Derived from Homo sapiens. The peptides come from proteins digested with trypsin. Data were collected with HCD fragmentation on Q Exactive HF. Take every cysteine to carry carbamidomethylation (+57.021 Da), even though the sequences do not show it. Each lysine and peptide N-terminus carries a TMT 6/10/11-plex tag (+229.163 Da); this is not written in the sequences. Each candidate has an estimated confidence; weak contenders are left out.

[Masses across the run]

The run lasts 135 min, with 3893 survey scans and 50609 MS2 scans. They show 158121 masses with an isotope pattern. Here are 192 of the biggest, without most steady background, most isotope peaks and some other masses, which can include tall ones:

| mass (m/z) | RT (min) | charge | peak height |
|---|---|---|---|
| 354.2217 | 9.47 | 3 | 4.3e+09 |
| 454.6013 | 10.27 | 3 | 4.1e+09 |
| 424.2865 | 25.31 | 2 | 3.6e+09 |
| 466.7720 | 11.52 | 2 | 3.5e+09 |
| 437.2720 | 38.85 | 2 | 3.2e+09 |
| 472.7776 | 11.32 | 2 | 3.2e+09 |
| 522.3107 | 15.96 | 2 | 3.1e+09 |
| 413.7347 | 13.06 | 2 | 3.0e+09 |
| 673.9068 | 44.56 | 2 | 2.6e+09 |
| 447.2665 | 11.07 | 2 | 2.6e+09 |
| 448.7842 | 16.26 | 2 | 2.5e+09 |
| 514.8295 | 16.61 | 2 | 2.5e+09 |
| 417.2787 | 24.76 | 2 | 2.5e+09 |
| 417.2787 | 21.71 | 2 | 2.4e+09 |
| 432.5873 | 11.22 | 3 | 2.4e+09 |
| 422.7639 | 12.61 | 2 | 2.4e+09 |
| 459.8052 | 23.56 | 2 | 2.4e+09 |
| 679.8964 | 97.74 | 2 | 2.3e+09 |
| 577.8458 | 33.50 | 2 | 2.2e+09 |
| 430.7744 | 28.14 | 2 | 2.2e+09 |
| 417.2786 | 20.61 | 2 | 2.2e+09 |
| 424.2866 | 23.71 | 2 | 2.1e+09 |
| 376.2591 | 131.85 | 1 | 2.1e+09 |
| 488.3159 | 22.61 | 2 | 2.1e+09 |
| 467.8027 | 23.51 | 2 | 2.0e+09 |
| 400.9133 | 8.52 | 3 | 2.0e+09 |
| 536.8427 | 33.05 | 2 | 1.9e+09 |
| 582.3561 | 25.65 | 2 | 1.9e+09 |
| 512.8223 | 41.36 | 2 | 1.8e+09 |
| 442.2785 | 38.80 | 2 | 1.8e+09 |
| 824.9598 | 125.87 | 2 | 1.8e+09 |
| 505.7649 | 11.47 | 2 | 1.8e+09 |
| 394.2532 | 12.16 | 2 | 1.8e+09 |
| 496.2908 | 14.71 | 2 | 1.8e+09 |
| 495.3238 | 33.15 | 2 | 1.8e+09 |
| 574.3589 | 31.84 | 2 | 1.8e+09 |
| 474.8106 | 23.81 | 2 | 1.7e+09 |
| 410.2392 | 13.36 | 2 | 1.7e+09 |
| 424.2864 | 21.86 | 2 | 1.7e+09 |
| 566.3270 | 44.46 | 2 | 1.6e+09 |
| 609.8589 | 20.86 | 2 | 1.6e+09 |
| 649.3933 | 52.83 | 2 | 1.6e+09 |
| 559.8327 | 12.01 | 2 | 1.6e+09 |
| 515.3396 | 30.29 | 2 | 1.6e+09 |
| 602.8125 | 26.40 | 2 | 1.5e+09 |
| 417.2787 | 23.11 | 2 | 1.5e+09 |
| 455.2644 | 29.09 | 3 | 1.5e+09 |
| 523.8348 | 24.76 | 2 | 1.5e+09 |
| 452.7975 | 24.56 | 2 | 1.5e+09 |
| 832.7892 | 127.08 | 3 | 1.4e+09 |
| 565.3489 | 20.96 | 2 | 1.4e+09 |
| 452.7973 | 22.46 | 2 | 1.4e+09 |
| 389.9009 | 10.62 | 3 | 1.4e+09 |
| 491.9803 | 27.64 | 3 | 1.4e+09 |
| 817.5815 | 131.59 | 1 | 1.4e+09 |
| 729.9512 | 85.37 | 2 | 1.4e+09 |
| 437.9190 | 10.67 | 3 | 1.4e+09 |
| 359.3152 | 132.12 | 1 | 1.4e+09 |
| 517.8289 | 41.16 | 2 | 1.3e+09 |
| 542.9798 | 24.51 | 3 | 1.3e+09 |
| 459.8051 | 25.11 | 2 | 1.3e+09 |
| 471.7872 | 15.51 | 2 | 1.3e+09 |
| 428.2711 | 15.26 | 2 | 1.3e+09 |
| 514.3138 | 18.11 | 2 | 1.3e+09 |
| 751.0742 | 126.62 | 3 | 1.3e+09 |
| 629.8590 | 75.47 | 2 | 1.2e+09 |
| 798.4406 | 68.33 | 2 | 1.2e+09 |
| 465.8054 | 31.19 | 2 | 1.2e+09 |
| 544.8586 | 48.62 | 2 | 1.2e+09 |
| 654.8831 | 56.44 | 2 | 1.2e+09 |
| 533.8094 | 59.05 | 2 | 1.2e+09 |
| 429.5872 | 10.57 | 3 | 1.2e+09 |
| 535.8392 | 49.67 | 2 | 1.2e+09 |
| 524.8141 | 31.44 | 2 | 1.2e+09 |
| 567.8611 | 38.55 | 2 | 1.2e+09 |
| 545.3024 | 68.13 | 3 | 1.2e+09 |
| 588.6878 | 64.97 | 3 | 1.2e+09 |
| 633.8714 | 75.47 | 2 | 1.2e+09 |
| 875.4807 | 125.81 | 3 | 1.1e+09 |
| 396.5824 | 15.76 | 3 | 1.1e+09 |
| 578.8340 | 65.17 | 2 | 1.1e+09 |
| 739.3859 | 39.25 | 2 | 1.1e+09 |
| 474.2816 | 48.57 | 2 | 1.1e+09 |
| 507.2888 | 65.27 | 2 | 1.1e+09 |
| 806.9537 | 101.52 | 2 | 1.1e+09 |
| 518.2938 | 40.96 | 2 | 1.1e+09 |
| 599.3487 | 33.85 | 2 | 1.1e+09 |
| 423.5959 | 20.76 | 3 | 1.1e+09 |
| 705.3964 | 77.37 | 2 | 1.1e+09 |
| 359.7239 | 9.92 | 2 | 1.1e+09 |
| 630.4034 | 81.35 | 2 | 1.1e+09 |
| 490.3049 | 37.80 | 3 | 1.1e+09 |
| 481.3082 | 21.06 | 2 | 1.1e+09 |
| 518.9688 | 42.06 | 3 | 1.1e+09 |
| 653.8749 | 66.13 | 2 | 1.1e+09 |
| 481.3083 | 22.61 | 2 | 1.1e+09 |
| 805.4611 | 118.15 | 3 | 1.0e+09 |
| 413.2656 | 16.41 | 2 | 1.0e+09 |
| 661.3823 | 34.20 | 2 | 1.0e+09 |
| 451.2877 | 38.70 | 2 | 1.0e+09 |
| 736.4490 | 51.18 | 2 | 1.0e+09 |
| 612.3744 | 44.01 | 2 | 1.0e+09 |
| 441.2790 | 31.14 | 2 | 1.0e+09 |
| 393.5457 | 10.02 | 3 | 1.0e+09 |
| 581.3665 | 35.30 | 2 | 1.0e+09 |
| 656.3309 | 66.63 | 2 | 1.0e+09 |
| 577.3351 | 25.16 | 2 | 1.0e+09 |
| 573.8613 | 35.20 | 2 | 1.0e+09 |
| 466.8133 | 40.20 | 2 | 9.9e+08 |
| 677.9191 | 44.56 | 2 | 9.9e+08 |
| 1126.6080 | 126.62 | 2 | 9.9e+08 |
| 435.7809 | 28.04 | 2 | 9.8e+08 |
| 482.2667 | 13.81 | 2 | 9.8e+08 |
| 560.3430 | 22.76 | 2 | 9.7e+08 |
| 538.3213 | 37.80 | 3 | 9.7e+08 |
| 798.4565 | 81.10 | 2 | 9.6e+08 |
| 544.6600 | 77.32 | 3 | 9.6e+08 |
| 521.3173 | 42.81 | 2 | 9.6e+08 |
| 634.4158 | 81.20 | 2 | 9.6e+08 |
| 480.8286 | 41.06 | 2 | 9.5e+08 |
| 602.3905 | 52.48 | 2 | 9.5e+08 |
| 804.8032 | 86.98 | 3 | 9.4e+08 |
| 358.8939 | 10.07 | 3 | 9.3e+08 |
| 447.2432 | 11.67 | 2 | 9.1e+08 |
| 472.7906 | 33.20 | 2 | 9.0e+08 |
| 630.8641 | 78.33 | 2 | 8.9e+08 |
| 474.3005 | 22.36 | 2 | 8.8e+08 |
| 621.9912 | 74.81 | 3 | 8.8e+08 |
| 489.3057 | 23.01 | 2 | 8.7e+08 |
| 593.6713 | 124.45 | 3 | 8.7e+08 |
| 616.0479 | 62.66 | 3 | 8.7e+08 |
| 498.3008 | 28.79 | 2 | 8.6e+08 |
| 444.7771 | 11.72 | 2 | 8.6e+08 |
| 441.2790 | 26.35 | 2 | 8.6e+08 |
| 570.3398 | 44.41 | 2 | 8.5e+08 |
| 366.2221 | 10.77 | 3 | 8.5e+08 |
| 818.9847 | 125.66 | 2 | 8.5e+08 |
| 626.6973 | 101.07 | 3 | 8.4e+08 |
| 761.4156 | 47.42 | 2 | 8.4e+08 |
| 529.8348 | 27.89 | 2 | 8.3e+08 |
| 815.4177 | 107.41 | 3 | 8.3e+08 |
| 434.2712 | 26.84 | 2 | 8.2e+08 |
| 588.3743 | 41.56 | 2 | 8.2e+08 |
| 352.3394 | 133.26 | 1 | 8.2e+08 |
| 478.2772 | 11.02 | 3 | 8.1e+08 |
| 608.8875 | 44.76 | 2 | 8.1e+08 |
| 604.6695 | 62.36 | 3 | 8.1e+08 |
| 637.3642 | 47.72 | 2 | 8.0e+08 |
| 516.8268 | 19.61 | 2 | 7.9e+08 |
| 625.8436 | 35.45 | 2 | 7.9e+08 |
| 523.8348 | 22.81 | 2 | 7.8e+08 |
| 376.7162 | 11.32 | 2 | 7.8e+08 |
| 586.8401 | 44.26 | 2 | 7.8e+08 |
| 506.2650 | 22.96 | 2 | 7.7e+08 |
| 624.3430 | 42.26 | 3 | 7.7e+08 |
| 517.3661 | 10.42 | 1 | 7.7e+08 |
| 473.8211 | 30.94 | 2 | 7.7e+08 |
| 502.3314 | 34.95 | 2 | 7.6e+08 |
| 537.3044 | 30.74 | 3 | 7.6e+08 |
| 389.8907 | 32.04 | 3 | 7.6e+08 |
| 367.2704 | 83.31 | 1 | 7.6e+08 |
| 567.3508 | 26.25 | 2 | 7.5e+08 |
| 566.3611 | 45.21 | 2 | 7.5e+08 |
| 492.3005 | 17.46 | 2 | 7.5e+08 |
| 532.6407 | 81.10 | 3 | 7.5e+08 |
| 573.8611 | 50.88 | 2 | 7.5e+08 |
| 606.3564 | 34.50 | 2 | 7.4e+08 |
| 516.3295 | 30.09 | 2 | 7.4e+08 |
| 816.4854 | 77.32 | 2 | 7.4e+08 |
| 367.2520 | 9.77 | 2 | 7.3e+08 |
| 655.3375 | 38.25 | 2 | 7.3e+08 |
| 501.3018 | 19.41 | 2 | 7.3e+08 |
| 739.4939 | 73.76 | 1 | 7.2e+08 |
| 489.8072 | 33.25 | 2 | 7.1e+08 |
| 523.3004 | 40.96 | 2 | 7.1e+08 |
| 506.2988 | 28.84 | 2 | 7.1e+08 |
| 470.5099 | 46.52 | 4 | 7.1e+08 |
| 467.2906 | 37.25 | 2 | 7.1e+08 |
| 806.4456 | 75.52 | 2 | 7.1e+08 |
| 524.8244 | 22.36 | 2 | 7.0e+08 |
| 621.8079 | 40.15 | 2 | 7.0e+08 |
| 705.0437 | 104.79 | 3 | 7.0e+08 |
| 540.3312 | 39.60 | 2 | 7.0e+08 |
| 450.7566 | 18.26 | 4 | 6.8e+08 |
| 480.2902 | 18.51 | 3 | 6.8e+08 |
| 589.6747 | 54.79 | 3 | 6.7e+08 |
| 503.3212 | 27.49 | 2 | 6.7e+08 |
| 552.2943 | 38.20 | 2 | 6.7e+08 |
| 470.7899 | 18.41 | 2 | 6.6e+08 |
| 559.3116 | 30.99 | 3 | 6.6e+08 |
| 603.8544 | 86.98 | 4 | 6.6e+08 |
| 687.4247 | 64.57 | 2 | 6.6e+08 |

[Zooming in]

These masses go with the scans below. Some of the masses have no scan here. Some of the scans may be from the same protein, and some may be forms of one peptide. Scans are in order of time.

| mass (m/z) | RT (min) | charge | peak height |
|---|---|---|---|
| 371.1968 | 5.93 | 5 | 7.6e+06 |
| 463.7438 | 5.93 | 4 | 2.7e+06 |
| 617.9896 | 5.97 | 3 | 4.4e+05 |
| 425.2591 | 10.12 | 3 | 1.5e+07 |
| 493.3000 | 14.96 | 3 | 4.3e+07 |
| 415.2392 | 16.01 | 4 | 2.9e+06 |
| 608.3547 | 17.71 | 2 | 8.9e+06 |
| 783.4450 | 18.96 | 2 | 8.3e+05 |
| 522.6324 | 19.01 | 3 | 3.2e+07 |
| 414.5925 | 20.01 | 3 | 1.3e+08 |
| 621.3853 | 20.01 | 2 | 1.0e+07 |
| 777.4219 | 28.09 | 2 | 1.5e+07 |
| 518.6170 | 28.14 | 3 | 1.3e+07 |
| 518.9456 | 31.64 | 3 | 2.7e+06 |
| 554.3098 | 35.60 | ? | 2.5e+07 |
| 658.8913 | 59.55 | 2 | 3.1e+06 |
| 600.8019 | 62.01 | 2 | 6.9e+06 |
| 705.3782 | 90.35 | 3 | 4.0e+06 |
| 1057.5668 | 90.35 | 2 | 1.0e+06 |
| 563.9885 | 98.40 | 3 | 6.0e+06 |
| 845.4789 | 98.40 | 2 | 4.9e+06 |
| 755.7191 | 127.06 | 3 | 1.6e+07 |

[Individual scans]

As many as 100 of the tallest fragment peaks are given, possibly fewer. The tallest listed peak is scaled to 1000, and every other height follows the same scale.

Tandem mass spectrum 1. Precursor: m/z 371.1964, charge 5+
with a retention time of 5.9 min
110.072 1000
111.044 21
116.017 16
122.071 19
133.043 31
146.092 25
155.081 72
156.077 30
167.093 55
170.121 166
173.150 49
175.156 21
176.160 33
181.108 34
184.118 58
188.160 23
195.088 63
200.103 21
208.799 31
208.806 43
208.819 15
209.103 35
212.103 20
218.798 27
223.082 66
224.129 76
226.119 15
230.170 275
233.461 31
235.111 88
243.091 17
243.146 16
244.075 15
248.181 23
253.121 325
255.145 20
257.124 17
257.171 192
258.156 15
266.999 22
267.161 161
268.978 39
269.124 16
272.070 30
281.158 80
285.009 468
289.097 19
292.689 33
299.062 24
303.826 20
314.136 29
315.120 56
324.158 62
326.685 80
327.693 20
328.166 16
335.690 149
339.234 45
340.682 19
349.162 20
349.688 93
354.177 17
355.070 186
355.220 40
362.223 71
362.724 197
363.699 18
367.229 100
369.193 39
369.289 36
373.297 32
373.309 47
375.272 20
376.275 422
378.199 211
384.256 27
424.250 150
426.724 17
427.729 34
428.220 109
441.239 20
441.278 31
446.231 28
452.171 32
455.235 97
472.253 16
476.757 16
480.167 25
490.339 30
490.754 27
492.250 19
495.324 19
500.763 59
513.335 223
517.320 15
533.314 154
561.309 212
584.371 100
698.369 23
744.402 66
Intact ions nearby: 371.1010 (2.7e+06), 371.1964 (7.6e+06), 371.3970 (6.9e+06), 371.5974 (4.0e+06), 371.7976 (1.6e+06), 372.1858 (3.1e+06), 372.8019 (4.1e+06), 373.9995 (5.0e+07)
Fragment matches: 376.275 = y1; 513.335 = y2; 257.171 = y2++; 584.371 = y3; 292.689 = y3++; 744.402 = y4; 472.253 = y6++; 500.763 = y7++; 367.229 = b1; 184.118 = b1++; 424.250 = b2; 561.309 = b3; 281.158 = b3++; 698.369 = b4; 349.688 = b4++; 233.461 = b4+++; 378.199 = b5++; 426.724 = b6++; 455.235 = b7++; 303.826 = b7+++; 490.754 = b8++; 495.324 = y2-H2O; 428.220 = y5-NH3++; 492.250 = y7-NH3++; 340.682 = b4-H2O++; 369.193 = b5-H2O++; 446.231 = b7-H2O++; 339.234 = a1; 533.314 = a3; 155.081 = int. GP; 167.093 = int. GH-CO; 181.108 = int. AH-CO; 195.088 = int. GH; 200.103 = int. AQ; 209.103 = int. AH; 212.103 = int. GPG; 226.119 = int. PGA; 257.124 = int. GAQ; 289.097 = int. QC; 349.162 = int. HGPG; 354.177 = int. PGAQ; 110.072 = H immonium; 133.043 = C(cam) immonium; 230.170 = intact tag
Match: HGHHGPGAQCAHK
Estimated probability: 99%
Protein: Dolichyl-diphosphooligosaccharide--protein glycosyltransferase subunit STT3B (STT3B, Q8TCJ2)

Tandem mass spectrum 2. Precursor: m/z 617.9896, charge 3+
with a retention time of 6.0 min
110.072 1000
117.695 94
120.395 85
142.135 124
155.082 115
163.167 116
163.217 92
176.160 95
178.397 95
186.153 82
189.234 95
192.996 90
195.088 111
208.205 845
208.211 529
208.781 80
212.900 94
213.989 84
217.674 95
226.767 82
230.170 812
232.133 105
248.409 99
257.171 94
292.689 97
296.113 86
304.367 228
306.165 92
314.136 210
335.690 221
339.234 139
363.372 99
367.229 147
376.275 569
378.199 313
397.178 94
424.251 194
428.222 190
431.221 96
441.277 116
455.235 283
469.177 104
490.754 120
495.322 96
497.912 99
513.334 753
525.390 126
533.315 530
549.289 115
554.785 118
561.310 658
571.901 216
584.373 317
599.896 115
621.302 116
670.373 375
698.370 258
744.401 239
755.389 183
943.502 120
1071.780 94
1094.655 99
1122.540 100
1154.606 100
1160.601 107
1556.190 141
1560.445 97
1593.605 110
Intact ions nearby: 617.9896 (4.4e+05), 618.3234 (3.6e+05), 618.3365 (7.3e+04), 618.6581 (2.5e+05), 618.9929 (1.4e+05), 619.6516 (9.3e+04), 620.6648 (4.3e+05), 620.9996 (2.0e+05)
The same neutral mass as scan 1, in a different charge state and at about the same time. The peaks in common include scan 1's b7++, b8++, y1, y2, y2++, y3, y3++ and y4.
Fragment matches: 376.275 = y1; 513.334 = y2; 257.171 = y2++; 584.373 = y3; 292.689 = y3++; 744.401 = y4; 943.502 = y6; 549.289 = y8++; 431.221 = y10+++; 367.229 = b1; 424.251 = b2; 561.310 = b3; 698.370 = b4; 755.389 = b5; 378.199 = b5++; 455.235 = b7++; 490.754 = b8++; 554.785 = b9++; 495.322 = y2-H2O; 428.222 = y5-NH3++; 339.234 = a1; 533.315 = a3; 670.373 = a4; 155.082 = int. GP; 195.088 = int. GH; 110.072 = H immonium; 230.170 = intact tag
Match: HGHHGPGAQCAHK
Estimated probability: 99%
Protein: Dolichyl-diphosphooligosaccharide--protein glycosyltransferase subunit STT3B (STT3B, Q8TCJ2)

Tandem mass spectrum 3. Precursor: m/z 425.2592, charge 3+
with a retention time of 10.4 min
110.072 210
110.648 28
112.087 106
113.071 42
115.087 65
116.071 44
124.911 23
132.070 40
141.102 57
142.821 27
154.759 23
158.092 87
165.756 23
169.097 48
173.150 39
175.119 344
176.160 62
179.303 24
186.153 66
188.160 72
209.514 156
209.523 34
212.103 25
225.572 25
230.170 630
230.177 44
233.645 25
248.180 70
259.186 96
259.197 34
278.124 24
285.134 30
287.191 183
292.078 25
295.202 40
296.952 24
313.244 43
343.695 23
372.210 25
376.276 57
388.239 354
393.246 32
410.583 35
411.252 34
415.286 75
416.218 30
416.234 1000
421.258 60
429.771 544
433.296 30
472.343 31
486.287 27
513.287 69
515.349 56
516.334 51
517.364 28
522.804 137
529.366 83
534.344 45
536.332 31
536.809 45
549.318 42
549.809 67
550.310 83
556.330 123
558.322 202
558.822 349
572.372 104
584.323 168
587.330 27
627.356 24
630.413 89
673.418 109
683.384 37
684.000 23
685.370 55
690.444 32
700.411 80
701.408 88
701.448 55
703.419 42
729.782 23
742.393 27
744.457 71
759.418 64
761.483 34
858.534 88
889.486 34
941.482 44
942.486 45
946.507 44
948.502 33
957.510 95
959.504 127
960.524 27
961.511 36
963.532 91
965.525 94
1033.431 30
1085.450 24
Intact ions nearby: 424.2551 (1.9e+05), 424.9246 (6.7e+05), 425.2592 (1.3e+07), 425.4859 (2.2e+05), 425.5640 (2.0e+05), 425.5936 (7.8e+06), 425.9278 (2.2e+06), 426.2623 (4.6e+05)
Fragment matches: 175.119 = y1; 295.202 = y3++; 690.444 = y4; 761.483 = y5; 858.534 = y6; 429.771 = y6++; 287.191 = b1; 416.234 = b2; 513.287 = b3; 584.323 = b4; 685.370 = b5; 742.393 = b6; 158.092 = y1-NH3; 515.349 = y2-NH3; 572.372 = y3-NH3; 673.418 = y4-NH3; 744.457 = y5-NH3; 421.258 = y6-NH3++; 259.197 = a1; 388.239 = a2; 556.330 = a4; 516.334 = int. TGK; 112.087 = R-NH3 immonium; 230.170 = intact tag
Match: GEPATGKR
Estimated probability: 99%
Protein: Vesicle-fusing ATPase (NSF, P46459)

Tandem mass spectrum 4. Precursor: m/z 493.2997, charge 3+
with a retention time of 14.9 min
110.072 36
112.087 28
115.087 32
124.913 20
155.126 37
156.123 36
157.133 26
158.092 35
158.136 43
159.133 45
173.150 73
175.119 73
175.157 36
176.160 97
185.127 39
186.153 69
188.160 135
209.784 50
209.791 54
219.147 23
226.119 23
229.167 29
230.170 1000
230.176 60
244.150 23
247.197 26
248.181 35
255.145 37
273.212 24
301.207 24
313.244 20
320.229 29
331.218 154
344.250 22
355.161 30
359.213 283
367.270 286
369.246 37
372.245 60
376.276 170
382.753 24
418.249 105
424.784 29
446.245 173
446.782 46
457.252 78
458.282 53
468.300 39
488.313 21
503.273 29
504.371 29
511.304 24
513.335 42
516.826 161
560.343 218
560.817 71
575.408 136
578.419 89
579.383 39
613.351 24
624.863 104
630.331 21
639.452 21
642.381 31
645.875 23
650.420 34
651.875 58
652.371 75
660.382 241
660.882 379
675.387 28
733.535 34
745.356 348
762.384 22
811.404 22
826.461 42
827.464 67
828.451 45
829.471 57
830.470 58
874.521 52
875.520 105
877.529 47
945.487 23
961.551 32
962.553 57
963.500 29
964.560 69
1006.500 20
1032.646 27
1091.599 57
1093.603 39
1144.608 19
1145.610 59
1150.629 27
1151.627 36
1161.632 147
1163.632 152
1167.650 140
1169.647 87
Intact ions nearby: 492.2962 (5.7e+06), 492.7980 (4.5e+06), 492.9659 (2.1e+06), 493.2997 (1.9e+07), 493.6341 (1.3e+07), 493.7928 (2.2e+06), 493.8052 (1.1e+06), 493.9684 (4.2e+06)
Fragment matches: 376.276 = y1; 733.535 = y2; 367.270 = y2++; 424.784 = y3++; 468.300 = y4++; 1032.646 = y5; 516.826 = y5++; 560.343 = y6++; 359.213 = b1; 446.245 = b2; 630.331 = b4; 745.356 = b5; 331.218 = a1; 418.249 = a2; 230.170 = intact tag
Match: ESPSDKK
Estimated probability: 99%
Protein: Matrin-3 (MATR3, P43243)

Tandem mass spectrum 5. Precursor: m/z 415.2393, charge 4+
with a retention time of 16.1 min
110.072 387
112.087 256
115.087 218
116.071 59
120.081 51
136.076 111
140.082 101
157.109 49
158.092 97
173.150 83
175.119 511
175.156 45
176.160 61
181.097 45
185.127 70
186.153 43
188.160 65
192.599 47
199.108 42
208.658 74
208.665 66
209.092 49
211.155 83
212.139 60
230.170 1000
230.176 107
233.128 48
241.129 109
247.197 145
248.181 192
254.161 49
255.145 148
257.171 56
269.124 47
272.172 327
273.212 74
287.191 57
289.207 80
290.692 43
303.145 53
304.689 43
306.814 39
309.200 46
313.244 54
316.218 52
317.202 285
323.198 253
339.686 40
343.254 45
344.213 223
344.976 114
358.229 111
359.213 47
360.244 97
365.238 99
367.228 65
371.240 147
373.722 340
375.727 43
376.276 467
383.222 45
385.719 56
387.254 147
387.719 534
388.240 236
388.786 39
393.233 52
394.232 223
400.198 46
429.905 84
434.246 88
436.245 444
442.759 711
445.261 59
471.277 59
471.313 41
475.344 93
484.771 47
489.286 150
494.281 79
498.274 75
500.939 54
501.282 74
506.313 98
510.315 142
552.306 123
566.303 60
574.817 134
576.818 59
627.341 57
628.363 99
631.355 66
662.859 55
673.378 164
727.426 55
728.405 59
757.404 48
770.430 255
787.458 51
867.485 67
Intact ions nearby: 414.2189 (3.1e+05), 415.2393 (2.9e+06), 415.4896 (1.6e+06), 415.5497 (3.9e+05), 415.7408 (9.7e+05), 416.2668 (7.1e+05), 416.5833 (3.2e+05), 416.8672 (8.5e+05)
Fragment matches: 175.119 = y1; 272.172 = y2; 371.240 = y3; 787.458 = y6; 394.232 = y6++; 442.759 = y7++; 317.202 = b1; 388.240 = b2; 489.286 = b3; 323.198 = b4++; 387.719 = b5++; 436.245 = b6++; 484.771 = b7++; 566.303 = b8++; 429.905 = b9+++; 157.109 = y1-H2O; 158.092 = y1-NH3; 254.161 = y2-H2O; 255.145 = y2-NH3; 510.315 = y4-NH3; 673.378 = y5-NH3; 770.430 = y6-NH3; 385.719 = y6-NH3++; 867.485 = y7-NH3; 434.246 = y7-NH3++; 498.274 = y8-H2O++; 576.818 = y9-NH3++; 627.341 = y10-NH3++; 662.859 = y11-NH3++; 471.277 = b3-H2O; 628.363 = b4-NH3; 757.404 = b5-NH3; 289.207 = a1; 360.244 = a2; 112.087 = R-NH3 immonium; 136.076 = Y immonium; 230.170 = intact tag
Match: SATREPPYRVPR
Estimated probability: 99%
Protein: Matrin-3 (MATR3, P43243)

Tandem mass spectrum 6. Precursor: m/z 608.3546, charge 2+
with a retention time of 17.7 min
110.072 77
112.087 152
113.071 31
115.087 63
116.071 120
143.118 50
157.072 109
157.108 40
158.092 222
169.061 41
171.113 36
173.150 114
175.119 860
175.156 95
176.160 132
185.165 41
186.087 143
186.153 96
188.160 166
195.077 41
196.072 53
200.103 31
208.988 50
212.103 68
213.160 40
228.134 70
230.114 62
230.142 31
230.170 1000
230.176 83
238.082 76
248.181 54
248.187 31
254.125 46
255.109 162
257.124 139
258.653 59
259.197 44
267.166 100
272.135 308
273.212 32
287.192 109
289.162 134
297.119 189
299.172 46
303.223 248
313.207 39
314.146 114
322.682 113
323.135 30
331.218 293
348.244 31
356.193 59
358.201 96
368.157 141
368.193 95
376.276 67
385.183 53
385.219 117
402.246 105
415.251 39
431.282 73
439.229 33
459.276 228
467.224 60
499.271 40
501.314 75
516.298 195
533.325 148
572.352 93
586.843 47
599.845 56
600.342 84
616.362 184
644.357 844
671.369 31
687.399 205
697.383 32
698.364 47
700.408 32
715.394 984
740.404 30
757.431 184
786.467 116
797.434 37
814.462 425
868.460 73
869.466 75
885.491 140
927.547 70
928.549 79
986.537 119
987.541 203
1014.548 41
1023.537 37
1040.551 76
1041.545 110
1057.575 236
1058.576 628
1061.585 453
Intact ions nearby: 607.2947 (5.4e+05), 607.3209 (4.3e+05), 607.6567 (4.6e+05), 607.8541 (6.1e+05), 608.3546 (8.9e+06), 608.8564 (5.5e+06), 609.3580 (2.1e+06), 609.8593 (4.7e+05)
Fragment matches: 175.119 = y1; 289.162 = y2; 572.352 = y5; 885.491 = y9; 331.218 = b1; 644.357 = b5; 927.547 = b8; 157.108 = y1-H2O; 158.092 = y1-NH3; 272.135 = y2-NH3; 797.434 = y8-NH3; 868.460 = y9-NH3; 303.223 = a1; 616.362 = a5; 599.845 = precursor-NH3++; 228.134 = int. GGL; 257.124 = int. AQG; 314.146 = int. AQGG; 356.193 = int. QGGL; 112.087 = R-NH3 immonium; 230.170 = intact tag; 869.466 = y9-NH3 isotope; 928.549 = b8 isotope
Match: TAQGGLVANR
Estimated probability: 98%
Protein: ER membrane protein complex subunit 4 (EMC4, Q5J8M3)

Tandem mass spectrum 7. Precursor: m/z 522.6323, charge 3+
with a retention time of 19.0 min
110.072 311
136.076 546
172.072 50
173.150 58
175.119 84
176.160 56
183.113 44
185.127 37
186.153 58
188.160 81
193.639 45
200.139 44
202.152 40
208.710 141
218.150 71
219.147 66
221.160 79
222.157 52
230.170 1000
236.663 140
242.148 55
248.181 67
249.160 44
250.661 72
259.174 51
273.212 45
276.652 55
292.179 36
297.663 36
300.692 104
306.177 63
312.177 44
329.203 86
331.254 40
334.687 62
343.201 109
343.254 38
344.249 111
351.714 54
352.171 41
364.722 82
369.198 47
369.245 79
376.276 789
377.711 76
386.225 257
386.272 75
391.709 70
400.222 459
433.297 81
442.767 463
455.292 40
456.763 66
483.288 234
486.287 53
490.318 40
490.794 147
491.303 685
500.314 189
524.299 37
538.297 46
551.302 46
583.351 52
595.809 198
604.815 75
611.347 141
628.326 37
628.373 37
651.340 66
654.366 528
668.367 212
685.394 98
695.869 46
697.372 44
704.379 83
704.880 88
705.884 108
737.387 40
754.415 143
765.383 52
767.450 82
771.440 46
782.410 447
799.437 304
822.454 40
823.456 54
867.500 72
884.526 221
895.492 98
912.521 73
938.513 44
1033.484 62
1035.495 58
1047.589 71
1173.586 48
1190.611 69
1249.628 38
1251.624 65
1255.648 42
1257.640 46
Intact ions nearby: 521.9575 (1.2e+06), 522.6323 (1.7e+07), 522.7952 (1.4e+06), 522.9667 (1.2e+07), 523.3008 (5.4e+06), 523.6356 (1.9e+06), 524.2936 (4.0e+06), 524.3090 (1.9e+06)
Fragment matches: 376.276 = y1; 491.303 = y2; 654.366 = y3; 767.450 = y4; 938.513 = y6; 386.272 = b1; 193.639 = b1++; 500.314 = b2; 250.661 = b2++; 628.373 = b3; 685.394 = b4; 343.201 = b4++; 799.437 = b5; 400.222 = b5++; 912.521 = b6; 456.763 = b6++; 538.297 = b7++; 1190.611 = b8; 595.809 = b8++; 483.288 = b2-NH3; 242.148 = b2-NH3++; 611.347 = b3-NH3; 306.177 = b3-NH3++; 668.367 = b4-NH3; 334.687 = b4-NH3++; 782.410 = b5-NH3; 391.709 = b5-NH3++; 895.492 = b6-NH3; 1173.586 = b8-NH3; 771.440 = a5; 884.526 = a6; 172.072 = int. GN; 136.076 = Y immonium; 230.170 = intact tag
Match: RNQGNLYDK
Estimated probability: 99%
Protein: Dolichyl-diphosphooligosaccharide--protein glycosyltransferase subunit STT3B (STT3B, Q8TCJ2)

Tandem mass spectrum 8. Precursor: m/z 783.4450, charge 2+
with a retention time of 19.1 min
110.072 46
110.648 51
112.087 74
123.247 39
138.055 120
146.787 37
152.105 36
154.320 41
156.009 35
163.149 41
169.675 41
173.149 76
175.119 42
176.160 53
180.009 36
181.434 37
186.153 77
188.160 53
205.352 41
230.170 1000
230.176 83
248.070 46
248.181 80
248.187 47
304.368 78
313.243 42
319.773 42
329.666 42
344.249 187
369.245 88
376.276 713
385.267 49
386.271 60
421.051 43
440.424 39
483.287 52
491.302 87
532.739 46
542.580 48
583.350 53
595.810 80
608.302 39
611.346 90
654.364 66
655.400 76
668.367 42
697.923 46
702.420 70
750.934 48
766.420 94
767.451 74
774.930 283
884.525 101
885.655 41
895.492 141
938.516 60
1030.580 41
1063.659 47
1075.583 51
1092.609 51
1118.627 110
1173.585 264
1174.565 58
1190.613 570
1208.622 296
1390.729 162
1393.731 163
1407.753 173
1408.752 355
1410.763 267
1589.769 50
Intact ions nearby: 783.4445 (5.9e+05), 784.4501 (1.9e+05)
The same neutral mass as scan 7, in a different charge state and at about the same time. Recurring here: scan 7's b1, b8, b8++, y1, y2, y3, y4 and y6.
Fragment matches: 376.276 = y1; 491.302 = y2; 654.364 = y3; 767.451 = y4; 938.516 = y6; 386.271 = b1; 1075.583 = b7; 1190.613 = b8; 595.810 = b8++; 483.287 = b2-NH3; 611.346 = b3-NH3; 668.367 = b4-NH3; 895.492 = b6-NH3; 1173.585 = b8-NH3; 774.930 = precursor-NH3++; 112.087 = R-NH3 immonium; 230.170 = intact tag
Match: RNQGNLYDK
Estimated probability: 99%
Protein: Dolichyl-diphosphooligosaccharide--protein glycosyltransferase subunit STT3B (STT3B, Q8TCJ2)

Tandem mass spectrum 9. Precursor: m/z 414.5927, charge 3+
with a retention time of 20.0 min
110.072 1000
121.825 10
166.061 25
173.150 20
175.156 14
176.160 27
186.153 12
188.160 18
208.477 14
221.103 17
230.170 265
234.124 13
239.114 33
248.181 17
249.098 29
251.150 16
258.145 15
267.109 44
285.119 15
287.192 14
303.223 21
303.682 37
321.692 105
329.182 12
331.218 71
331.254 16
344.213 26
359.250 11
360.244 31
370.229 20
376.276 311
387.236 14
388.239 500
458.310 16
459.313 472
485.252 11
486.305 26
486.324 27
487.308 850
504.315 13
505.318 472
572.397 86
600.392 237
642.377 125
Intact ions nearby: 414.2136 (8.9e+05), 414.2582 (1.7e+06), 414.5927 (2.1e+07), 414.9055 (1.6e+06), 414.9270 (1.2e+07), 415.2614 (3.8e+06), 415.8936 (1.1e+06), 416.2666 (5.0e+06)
Fragment matches: 376.276 = y1; 505.318 = y2; 642.377 = y3; 321.692 = y3++; 331.218 = b1; 388.239 = b2; 487.308 = b3; 600.392 = b4; 359.250 = y1-NH3; 370.229 = b2-H2O; 303.223 = a1; 360.244 = a2; 459.313 = a3; 572.397 = a4; 239.114 = int. HE-CO; 249.098 = int. HE-H2O; 251.150 = int. IH; 267.109 = int. HE; 110.072 = H immonium; 230.170 = intact tag
Match: TGVIHEK
Estimated probability: 99%
Protein: Protein PRRC1 (PRRC1, Q96M27)

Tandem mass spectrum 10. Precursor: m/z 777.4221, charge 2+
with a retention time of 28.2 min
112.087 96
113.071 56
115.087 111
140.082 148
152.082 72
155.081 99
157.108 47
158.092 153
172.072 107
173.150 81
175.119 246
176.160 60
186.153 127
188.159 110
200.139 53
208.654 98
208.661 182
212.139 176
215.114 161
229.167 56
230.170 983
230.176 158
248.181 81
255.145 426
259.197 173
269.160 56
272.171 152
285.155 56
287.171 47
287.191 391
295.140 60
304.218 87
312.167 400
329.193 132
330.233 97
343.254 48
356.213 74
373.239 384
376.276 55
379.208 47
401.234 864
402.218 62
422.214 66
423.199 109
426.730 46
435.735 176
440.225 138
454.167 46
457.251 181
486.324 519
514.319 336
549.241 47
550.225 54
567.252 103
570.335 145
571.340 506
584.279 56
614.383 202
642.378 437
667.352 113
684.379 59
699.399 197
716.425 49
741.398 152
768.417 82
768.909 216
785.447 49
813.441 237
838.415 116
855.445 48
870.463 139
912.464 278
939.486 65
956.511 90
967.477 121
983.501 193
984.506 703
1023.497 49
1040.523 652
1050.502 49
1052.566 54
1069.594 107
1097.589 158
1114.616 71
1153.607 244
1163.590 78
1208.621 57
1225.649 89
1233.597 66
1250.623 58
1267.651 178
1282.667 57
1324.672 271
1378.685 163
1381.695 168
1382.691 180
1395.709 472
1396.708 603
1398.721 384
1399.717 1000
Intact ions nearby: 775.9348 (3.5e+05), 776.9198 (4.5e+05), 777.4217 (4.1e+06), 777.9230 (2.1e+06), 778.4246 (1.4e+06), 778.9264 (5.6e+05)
Fragment matches: 175.119 = y1; 272.171 = y2; 329.193 = y3; 457.251 = y4; 570.335 = y5; 684.379 = y6; 741.398 = y7; 855.445 = y8; 912.464 = y9; 983.501 = y10; 1040.523 = y11; 1153.607 = y12; 1267.651 = y13; 287.191 = b1; 401.234 = b2; 514.319 = b3; 571.340 = b4; 642.378 = b5; 699.399 = b6; 813.441 = b7; 870.463 = b8; 984.506 = b9; 1097.589 = b10; 1225.649 = b11; 1282.667 = b12; 157.108 = y1-H2O; 158.092 = y1-NH3; 255.145 = y2-NH3; 312.167 = y3-NH3; 440.225 = y4-NH3; 667.352 = y6-NH3; 838.415 = y8-NH3; 1023.497 = y11-NH3; 1250.623 = y13-NH3; 967.477 = b9-NH3; 1208.621 = b11-NH3; 259.197 = a1; 373.239 = a2; 486.324 = a3; 614.383 = a5; 785.447 = a7; 956.511 = a9; 1069.594 = a10; 768.417 = precursor-H2O++; 768.909 = precursor-NH3++; 155.081 = int. GP; 172.072 = int. GN; 285.155 = int. NLG; 112.087 = R-NH3 immonium; 230.170 = intact tag
Match: GNLGAGNGNLQGPR
Estimated probability: 99%
Protein: Matrin-3 (MATR3, P43243)

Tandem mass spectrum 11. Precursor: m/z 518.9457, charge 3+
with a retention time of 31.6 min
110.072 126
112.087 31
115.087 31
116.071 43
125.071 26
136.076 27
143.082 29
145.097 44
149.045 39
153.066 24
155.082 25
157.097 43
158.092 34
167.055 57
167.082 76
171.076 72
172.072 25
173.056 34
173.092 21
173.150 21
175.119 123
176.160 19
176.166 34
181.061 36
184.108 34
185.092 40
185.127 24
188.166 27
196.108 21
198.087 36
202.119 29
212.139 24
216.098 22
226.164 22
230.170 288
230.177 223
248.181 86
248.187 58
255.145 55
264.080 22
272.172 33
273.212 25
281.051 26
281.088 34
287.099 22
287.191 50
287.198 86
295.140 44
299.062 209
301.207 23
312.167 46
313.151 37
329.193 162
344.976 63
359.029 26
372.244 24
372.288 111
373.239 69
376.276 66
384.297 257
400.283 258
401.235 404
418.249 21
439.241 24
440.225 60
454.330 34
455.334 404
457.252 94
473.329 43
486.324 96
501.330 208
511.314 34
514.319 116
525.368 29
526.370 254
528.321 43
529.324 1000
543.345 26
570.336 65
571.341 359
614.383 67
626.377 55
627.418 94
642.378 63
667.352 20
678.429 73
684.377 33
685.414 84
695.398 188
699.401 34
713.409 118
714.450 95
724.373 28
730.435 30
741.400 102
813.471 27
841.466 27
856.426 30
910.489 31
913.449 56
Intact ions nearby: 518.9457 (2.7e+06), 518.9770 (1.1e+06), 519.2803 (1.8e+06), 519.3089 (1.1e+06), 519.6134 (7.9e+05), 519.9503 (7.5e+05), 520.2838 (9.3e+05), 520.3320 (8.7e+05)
Against scan 10, the neutral mass is about 0.99 Da heavier. Recurring here: that scan's b6, y1, y2, y3, y4, y5, y6 and y7. Moved by the same mass: scan 10's y8 to 856.426, y9 to 913.449.
Fragment matches: 175.119 = y1; 272.172 = y2; 329.193 = y3; 457.252 = y4; 570.336 = y5; 684.377 = y6; 741.400 = y7; 856.426 = y8; 913.449 = y9; 287.191 = b1; 401.235 = b2; 514.319 = b3; 571.341 = b4; 642.378 = b5; 699.401 = b6; 158.092 = y1-NH3; 255.145 = y2-NH3; 312.167 = y3-NH3; 439.241 = y4-H2O; 440.225 = y4-NH3; 667.352 = y6-NH3; 724.373 = y7-NH3; 373.239 = a2; 486.324 = a3; 543.345 = a4; 614.383 = a5; 287.099 = int. N[Deamidated]GN; 112.087 = R-NH3 immonium; 230.170 = intact tag
Match: GNLGAGN[Deamidated]GNLQGPR
Estimated probability: 99%
Protein: Matrin-3 (MATR3, P43243)

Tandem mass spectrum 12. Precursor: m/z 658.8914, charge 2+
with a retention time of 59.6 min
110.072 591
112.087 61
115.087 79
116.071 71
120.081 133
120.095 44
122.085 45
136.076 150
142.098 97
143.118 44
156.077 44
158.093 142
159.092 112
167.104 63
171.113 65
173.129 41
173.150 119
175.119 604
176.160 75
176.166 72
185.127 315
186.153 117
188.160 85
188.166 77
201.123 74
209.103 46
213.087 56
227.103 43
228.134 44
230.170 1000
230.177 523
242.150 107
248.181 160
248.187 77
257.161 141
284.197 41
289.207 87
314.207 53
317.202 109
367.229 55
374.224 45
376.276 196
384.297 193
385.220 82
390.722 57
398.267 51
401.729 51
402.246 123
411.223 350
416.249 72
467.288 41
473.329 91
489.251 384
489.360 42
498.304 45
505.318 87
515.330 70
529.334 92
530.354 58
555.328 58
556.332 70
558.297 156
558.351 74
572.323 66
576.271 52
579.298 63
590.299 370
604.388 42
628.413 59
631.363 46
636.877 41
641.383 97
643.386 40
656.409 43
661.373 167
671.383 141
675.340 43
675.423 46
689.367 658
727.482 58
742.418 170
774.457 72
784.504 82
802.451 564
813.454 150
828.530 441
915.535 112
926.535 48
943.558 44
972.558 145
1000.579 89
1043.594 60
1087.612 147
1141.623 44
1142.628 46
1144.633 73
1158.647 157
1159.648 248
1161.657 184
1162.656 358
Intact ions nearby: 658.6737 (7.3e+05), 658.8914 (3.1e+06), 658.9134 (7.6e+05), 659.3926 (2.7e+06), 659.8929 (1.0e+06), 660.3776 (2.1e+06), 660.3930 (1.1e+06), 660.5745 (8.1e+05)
Fragment matches: 175.119 = y1; 402.246 = y4; 515.330 = y5; 628.413 = y6; 727.482 = y7; 828.530 = y8; 943.558 = y9; 1000.579 = y10; 317.202 = b1; 374.224 = b2; 489.251 = b3; 590.299 = b4; 689.367 = b5; 802.451 = b6; 915.535 = b7; 972.558 = b8; 1043.594 = b9; 158.093 = y1-NH3; 257.161 = y2-NH3; 385.220 = y4-NH3; 498.304 = y5-NH3; 926.535 = y9-NH3; 289.207 = a1; 661.373 = a5; 774.457 = a6; 228.134 = int. GAV; 242.150 = int. IGA; 284.197 = int. LIG; 314.207 = int. TVL; 112.087 = R-NH3 immonium; 230.170 = intact tag
Match: SGDTVLIGAVR
Estimated probability: 99%
Protein: Kinase D-interacting substrate of 220 kDa (KIDINS220, Q9ULH0)

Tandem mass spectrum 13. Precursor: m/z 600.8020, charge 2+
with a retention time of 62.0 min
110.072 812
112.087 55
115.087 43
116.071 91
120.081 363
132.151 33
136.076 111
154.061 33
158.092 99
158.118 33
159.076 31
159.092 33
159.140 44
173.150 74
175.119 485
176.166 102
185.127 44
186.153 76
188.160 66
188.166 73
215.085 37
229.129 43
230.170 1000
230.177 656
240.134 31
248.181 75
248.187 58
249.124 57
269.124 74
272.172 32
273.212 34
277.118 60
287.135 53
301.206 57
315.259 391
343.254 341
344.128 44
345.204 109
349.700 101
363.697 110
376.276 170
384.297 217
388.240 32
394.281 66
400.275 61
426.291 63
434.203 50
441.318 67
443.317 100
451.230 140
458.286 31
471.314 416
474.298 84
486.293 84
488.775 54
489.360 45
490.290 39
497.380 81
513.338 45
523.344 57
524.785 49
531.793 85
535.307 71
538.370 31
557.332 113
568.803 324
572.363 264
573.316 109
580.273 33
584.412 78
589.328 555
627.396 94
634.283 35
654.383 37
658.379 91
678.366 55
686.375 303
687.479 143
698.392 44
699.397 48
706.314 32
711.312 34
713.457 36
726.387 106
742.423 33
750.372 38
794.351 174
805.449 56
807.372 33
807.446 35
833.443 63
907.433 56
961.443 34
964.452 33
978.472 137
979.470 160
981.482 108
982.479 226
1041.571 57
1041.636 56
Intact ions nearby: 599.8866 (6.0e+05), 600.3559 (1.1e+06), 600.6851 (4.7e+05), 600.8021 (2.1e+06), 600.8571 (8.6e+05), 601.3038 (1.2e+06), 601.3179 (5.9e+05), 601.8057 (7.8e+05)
Fragment matches: 175.119 = y1; 451.230 = y3; 580.273 = y4; 711.312 = y5; 343.254 = b1; 490.290 = b2; 750.372 = b4; 158.092 = y1-NH3; 287.135 = y2-NH3; 434.203 = y3-NH3; 794.351 = y6-CH4SO; 426.291 = b2-CH4SO; 557.332 = b3-CH4SO; 686.375 = b4-CH4SO; 833.443 = b5-CH4SO; 315.259 = a1; 568.803 = precursor-CH4SO++; 112.087 = R-NH3 immonium; 120.081 = F immonium; 230.170 = intact tag
Match: IM[Oxidation]MEFER
Estimated probability: 90%
Runners-up: IMM[Oxidation]EFER (prob. 10%)
Positional isomers that this scan does not fully resolve.
Protein: Charged multivesicular body protein 2a (CHMP2A, O43633)

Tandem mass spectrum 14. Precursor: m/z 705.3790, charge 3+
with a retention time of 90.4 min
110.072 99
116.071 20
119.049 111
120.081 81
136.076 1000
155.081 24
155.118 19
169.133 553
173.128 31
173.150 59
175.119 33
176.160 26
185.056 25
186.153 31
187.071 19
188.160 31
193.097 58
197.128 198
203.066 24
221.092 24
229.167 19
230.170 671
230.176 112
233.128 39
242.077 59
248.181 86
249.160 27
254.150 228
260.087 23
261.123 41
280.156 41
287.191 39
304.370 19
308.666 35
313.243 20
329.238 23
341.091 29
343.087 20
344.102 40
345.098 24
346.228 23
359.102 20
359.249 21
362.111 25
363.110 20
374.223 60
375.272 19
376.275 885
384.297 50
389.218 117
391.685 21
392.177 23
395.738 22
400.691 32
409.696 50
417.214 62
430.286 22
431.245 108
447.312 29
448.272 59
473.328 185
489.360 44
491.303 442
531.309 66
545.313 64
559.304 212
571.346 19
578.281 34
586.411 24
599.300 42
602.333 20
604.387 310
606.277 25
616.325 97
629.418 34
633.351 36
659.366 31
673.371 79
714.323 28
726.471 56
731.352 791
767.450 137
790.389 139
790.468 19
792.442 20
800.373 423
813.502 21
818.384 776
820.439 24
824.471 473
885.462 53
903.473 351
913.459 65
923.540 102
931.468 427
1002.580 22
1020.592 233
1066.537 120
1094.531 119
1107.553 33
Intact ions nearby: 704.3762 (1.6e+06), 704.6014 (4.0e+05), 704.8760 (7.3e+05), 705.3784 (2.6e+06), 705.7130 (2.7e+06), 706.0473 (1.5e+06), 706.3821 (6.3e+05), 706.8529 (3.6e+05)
Fragment matches: 376.275 = y1; 491.303 = y2; 604.387 = y3; 767.450 = y4; 824.471 = y5; 923.540 = y6; 1020.592 = y7; 287.191 = b1; 374.223 = b2; 431.245 = b3; 559.304 = b4; 616.325 = b5; 731.352 = b6; 818.384 = b7; 931.468 = b8; 1094.531 = b9; 359.249 = y1-NH3; 1002.580 = y7-H2O; 599.300 = b5-NH3; 714.323 = b6-NH3; 800.373 = b7-H2O; 913.459 = b8-H2O; 346.228 = a2; 531.309 = a4; 790.389 = a7; 903.473 = a8; 1066.537 = a9; 169.133 = int. PV-CO; 185.056 = int. DS-H2O; 193.097 = int. GY-CO; 197.128 = int. PV; 203.066 = int. DS; 221.092 = int. GY; 233.128 = int. YP-CO; 242.077 = int. GDS-H2O; 254.150 = int. PVG; 260.087 = int. GDS; 261.123 = int. YP; 417.214 = int. YPVG; 136.076 = Y immonium; 230.170 = intact tag
Match: GSGQGDSLYPVGYLDK
Estimated probability: 99%
Protein: ER membrane protein complex subunit 4 (EMC4, Q5J8M3)

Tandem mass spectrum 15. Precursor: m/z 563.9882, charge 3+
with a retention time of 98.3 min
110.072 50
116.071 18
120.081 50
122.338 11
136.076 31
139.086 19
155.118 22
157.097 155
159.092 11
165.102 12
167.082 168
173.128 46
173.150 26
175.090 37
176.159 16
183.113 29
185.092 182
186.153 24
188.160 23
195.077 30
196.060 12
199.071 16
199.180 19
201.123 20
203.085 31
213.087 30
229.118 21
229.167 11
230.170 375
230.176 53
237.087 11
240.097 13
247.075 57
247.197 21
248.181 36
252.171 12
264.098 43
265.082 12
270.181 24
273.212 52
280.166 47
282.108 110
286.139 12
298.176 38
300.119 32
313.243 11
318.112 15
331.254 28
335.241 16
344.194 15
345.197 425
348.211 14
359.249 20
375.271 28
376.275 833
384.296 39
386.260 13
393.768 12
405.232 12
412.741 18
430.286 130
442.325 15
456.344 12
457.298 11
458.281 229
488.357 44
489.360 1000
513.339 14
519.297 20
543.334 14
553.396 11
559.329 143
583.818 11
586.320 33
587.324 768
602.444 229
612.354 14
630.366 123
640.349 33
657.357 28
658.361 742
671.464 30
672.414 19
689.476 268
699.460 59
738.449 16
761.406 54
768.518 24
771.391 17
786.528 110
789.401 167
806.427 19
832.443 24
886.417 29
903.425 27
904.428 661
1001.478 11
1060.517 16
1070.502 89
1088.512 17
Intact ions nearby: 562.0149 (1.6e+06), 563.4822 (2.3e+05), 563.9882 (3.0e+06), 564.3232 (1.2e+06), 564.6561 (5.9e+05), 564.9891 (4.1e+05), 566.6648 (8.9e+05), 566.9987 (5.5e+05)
Fragment matches: 376.275 = y1; 489.360 = y2; 602.444 = y3; 689.476 = y4; 786.528 = y5; 393.768 = y5++; 345.197 = b1; 458.281 = b2; 587.324 = b3; 658.361 = b4; 789.401 = b5; 904.428 = b6; 1001.478 = b7; 1088.512 = b8; 359.249 = y1-NH3; 671.464 = y4-H2O; 768.518 = y5-H2O; 640.349 = b4-H2O; 771.391 = b5-H2O; 886.417 = b6-H2O; 1070.502 = b8-H2O; 430.286 = a2; 559.329 = a3; 630.366 = a4; 761.406 = a5; 1060.517 = a8; 157.097 = int. PS-CO; 167.082 = int. PS-H2O; 173.128 = int. SI-CO; 175.090 = int. AM-CO; 183.113 = int. SI-H2O; 185.092 = int. PS; 201.123 = int. SI; 203.085 = int. AM; 213.087 = int. DP; 247.075 = int. MD; 280.166 = int. PSI-H2O; 282.108 = int. DPS-H2O; 298.176 = int. PSI; 300.119 = int. DPS; 318.112 = int. AMD; 230.170 = intact tag
Match: DIEAMDPSILK
Estimated probability: 99%
Protein: Vesicle-fusing ATPase (NSF, P46459)

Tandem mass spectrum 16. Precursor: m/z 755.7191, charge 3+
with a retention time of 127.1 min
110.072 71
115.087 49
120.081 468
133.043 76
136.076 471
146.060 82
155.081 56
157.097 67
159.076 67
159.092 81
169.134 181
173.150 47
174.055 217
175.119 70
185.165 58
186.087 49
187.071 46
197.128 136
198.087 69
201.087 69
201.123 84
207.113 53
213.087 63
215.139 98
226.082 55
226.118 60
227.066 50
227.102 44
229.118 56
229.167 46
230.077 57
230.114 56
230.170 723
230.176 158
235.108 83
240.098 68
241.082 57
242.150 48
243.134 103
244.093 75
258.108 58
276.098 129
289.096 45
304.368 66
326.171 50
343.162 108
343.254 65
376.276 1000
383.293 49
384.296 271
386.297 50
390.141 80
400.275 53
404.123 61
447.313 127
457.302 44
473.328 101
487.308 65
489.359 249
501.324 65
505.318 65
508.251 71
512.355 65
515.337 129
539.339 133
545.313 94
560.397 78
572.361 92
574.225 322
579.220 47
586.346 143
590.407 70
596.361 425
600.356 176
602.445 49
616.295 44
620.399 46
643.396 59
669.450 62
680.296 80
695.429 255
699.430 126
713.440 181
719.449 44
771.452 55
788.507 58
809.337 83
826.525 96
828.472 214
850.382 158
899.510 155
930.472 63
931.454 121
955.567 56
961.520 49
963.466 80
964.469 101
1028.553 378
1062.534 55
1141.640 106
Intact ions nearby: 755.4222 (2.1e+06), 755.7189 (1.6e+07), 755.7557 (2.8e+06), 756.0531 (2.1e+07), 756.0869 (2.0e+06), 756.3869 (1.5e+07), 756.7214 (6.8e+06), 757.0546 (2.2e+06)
Fragment matches: nothing assigned
Match: no peptide assigned

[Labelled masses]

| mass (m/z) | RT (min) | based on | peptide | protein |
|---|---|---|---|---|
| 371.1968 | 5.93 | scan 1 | HGHHGPGAQCAHK | STT3B |
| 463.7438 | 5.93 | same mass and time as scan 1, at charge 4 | HGHHGPGAQCAHK | STT3B |
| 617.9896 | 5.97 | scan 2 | HGHHGPGAQCAHK | STT3B |
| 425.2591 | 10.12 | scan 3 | GEPATGKR | NSF |
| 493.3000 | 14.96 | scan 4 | ESPSDKK | MATR3 |
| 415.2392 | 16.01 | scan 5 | SATREPPYRVPR | MATR3 |
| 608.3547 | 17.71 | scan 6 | TAQGGLVANR | EMC4 |
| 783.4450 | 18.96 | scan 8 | RNQGNLYDK | STT3B |
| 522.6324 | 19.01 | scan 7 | RNQGNLYDK | STT3B |
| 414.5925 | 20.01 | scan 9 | TGVIHEK | PRRC1 |
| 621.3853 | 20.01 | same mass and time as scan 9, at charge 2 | TGVIHEK | PRRC1 |
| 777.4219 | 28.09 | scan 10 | GNLGAGNGNLQGPR | MATR3 |
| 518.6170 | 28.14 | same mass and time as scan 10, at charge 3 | GNLGAGNGNLQGPR | MATR3 |
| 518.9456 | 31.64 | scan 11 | GNLGAGN[Deamidated]GNLQGPR | MATR3 |
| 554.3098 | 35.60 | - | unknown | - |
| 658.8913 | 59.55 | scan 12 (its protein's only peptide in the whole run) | SGDTVLIGAVR | KIDINS220 (rests on one peptide) |
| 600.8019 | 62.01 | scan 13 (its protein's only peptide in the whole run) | IM[Oxidation]MEFER (site uncertain) | CHMP2A (rests on one peptide) |
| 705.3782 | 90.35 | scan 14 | GSGQGDSLYPVGYLDK | EMC4 |
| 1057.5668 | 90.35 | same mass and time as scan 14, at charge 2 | GSGQGDSLYPVGYLDK | EMC4 |
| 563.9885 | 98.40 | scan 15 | DIEAMDPSILK | NSF |
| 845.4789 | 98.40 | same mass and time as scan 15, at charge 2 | DIEAMDPSILK | NSF |
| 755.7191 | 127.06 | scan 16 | unknown | - |

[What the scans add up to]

- Scans 1, 2, 7 and 8: 2 peptides of Dolichyl-diphosphooligosaccharide--protein glycosyltransferase subunit STT3B (STT3B, Q8TCJ2). These scans cover residues 31-43 and 505-513 of its 826 residues.
- Scans 3 and 15: 2 peptides of Vesicle-fusing ATPase (NSF, P46459). These scans cover residues 151-169 of its 744 residues.
- Scans 4, 5, 10 and 11: 3 peptides of Matrin-3 (MATR3, P43243). These scans cover residues 164-175, 374-387 and 603-609 of its 847 residues.
- Scans 6 and 14: 2 peptides of ER membrane protein complex subunit 4 (EMC4, Q5J8M3). These scans cover residues 2-11 and 35-50 of its 183 residues.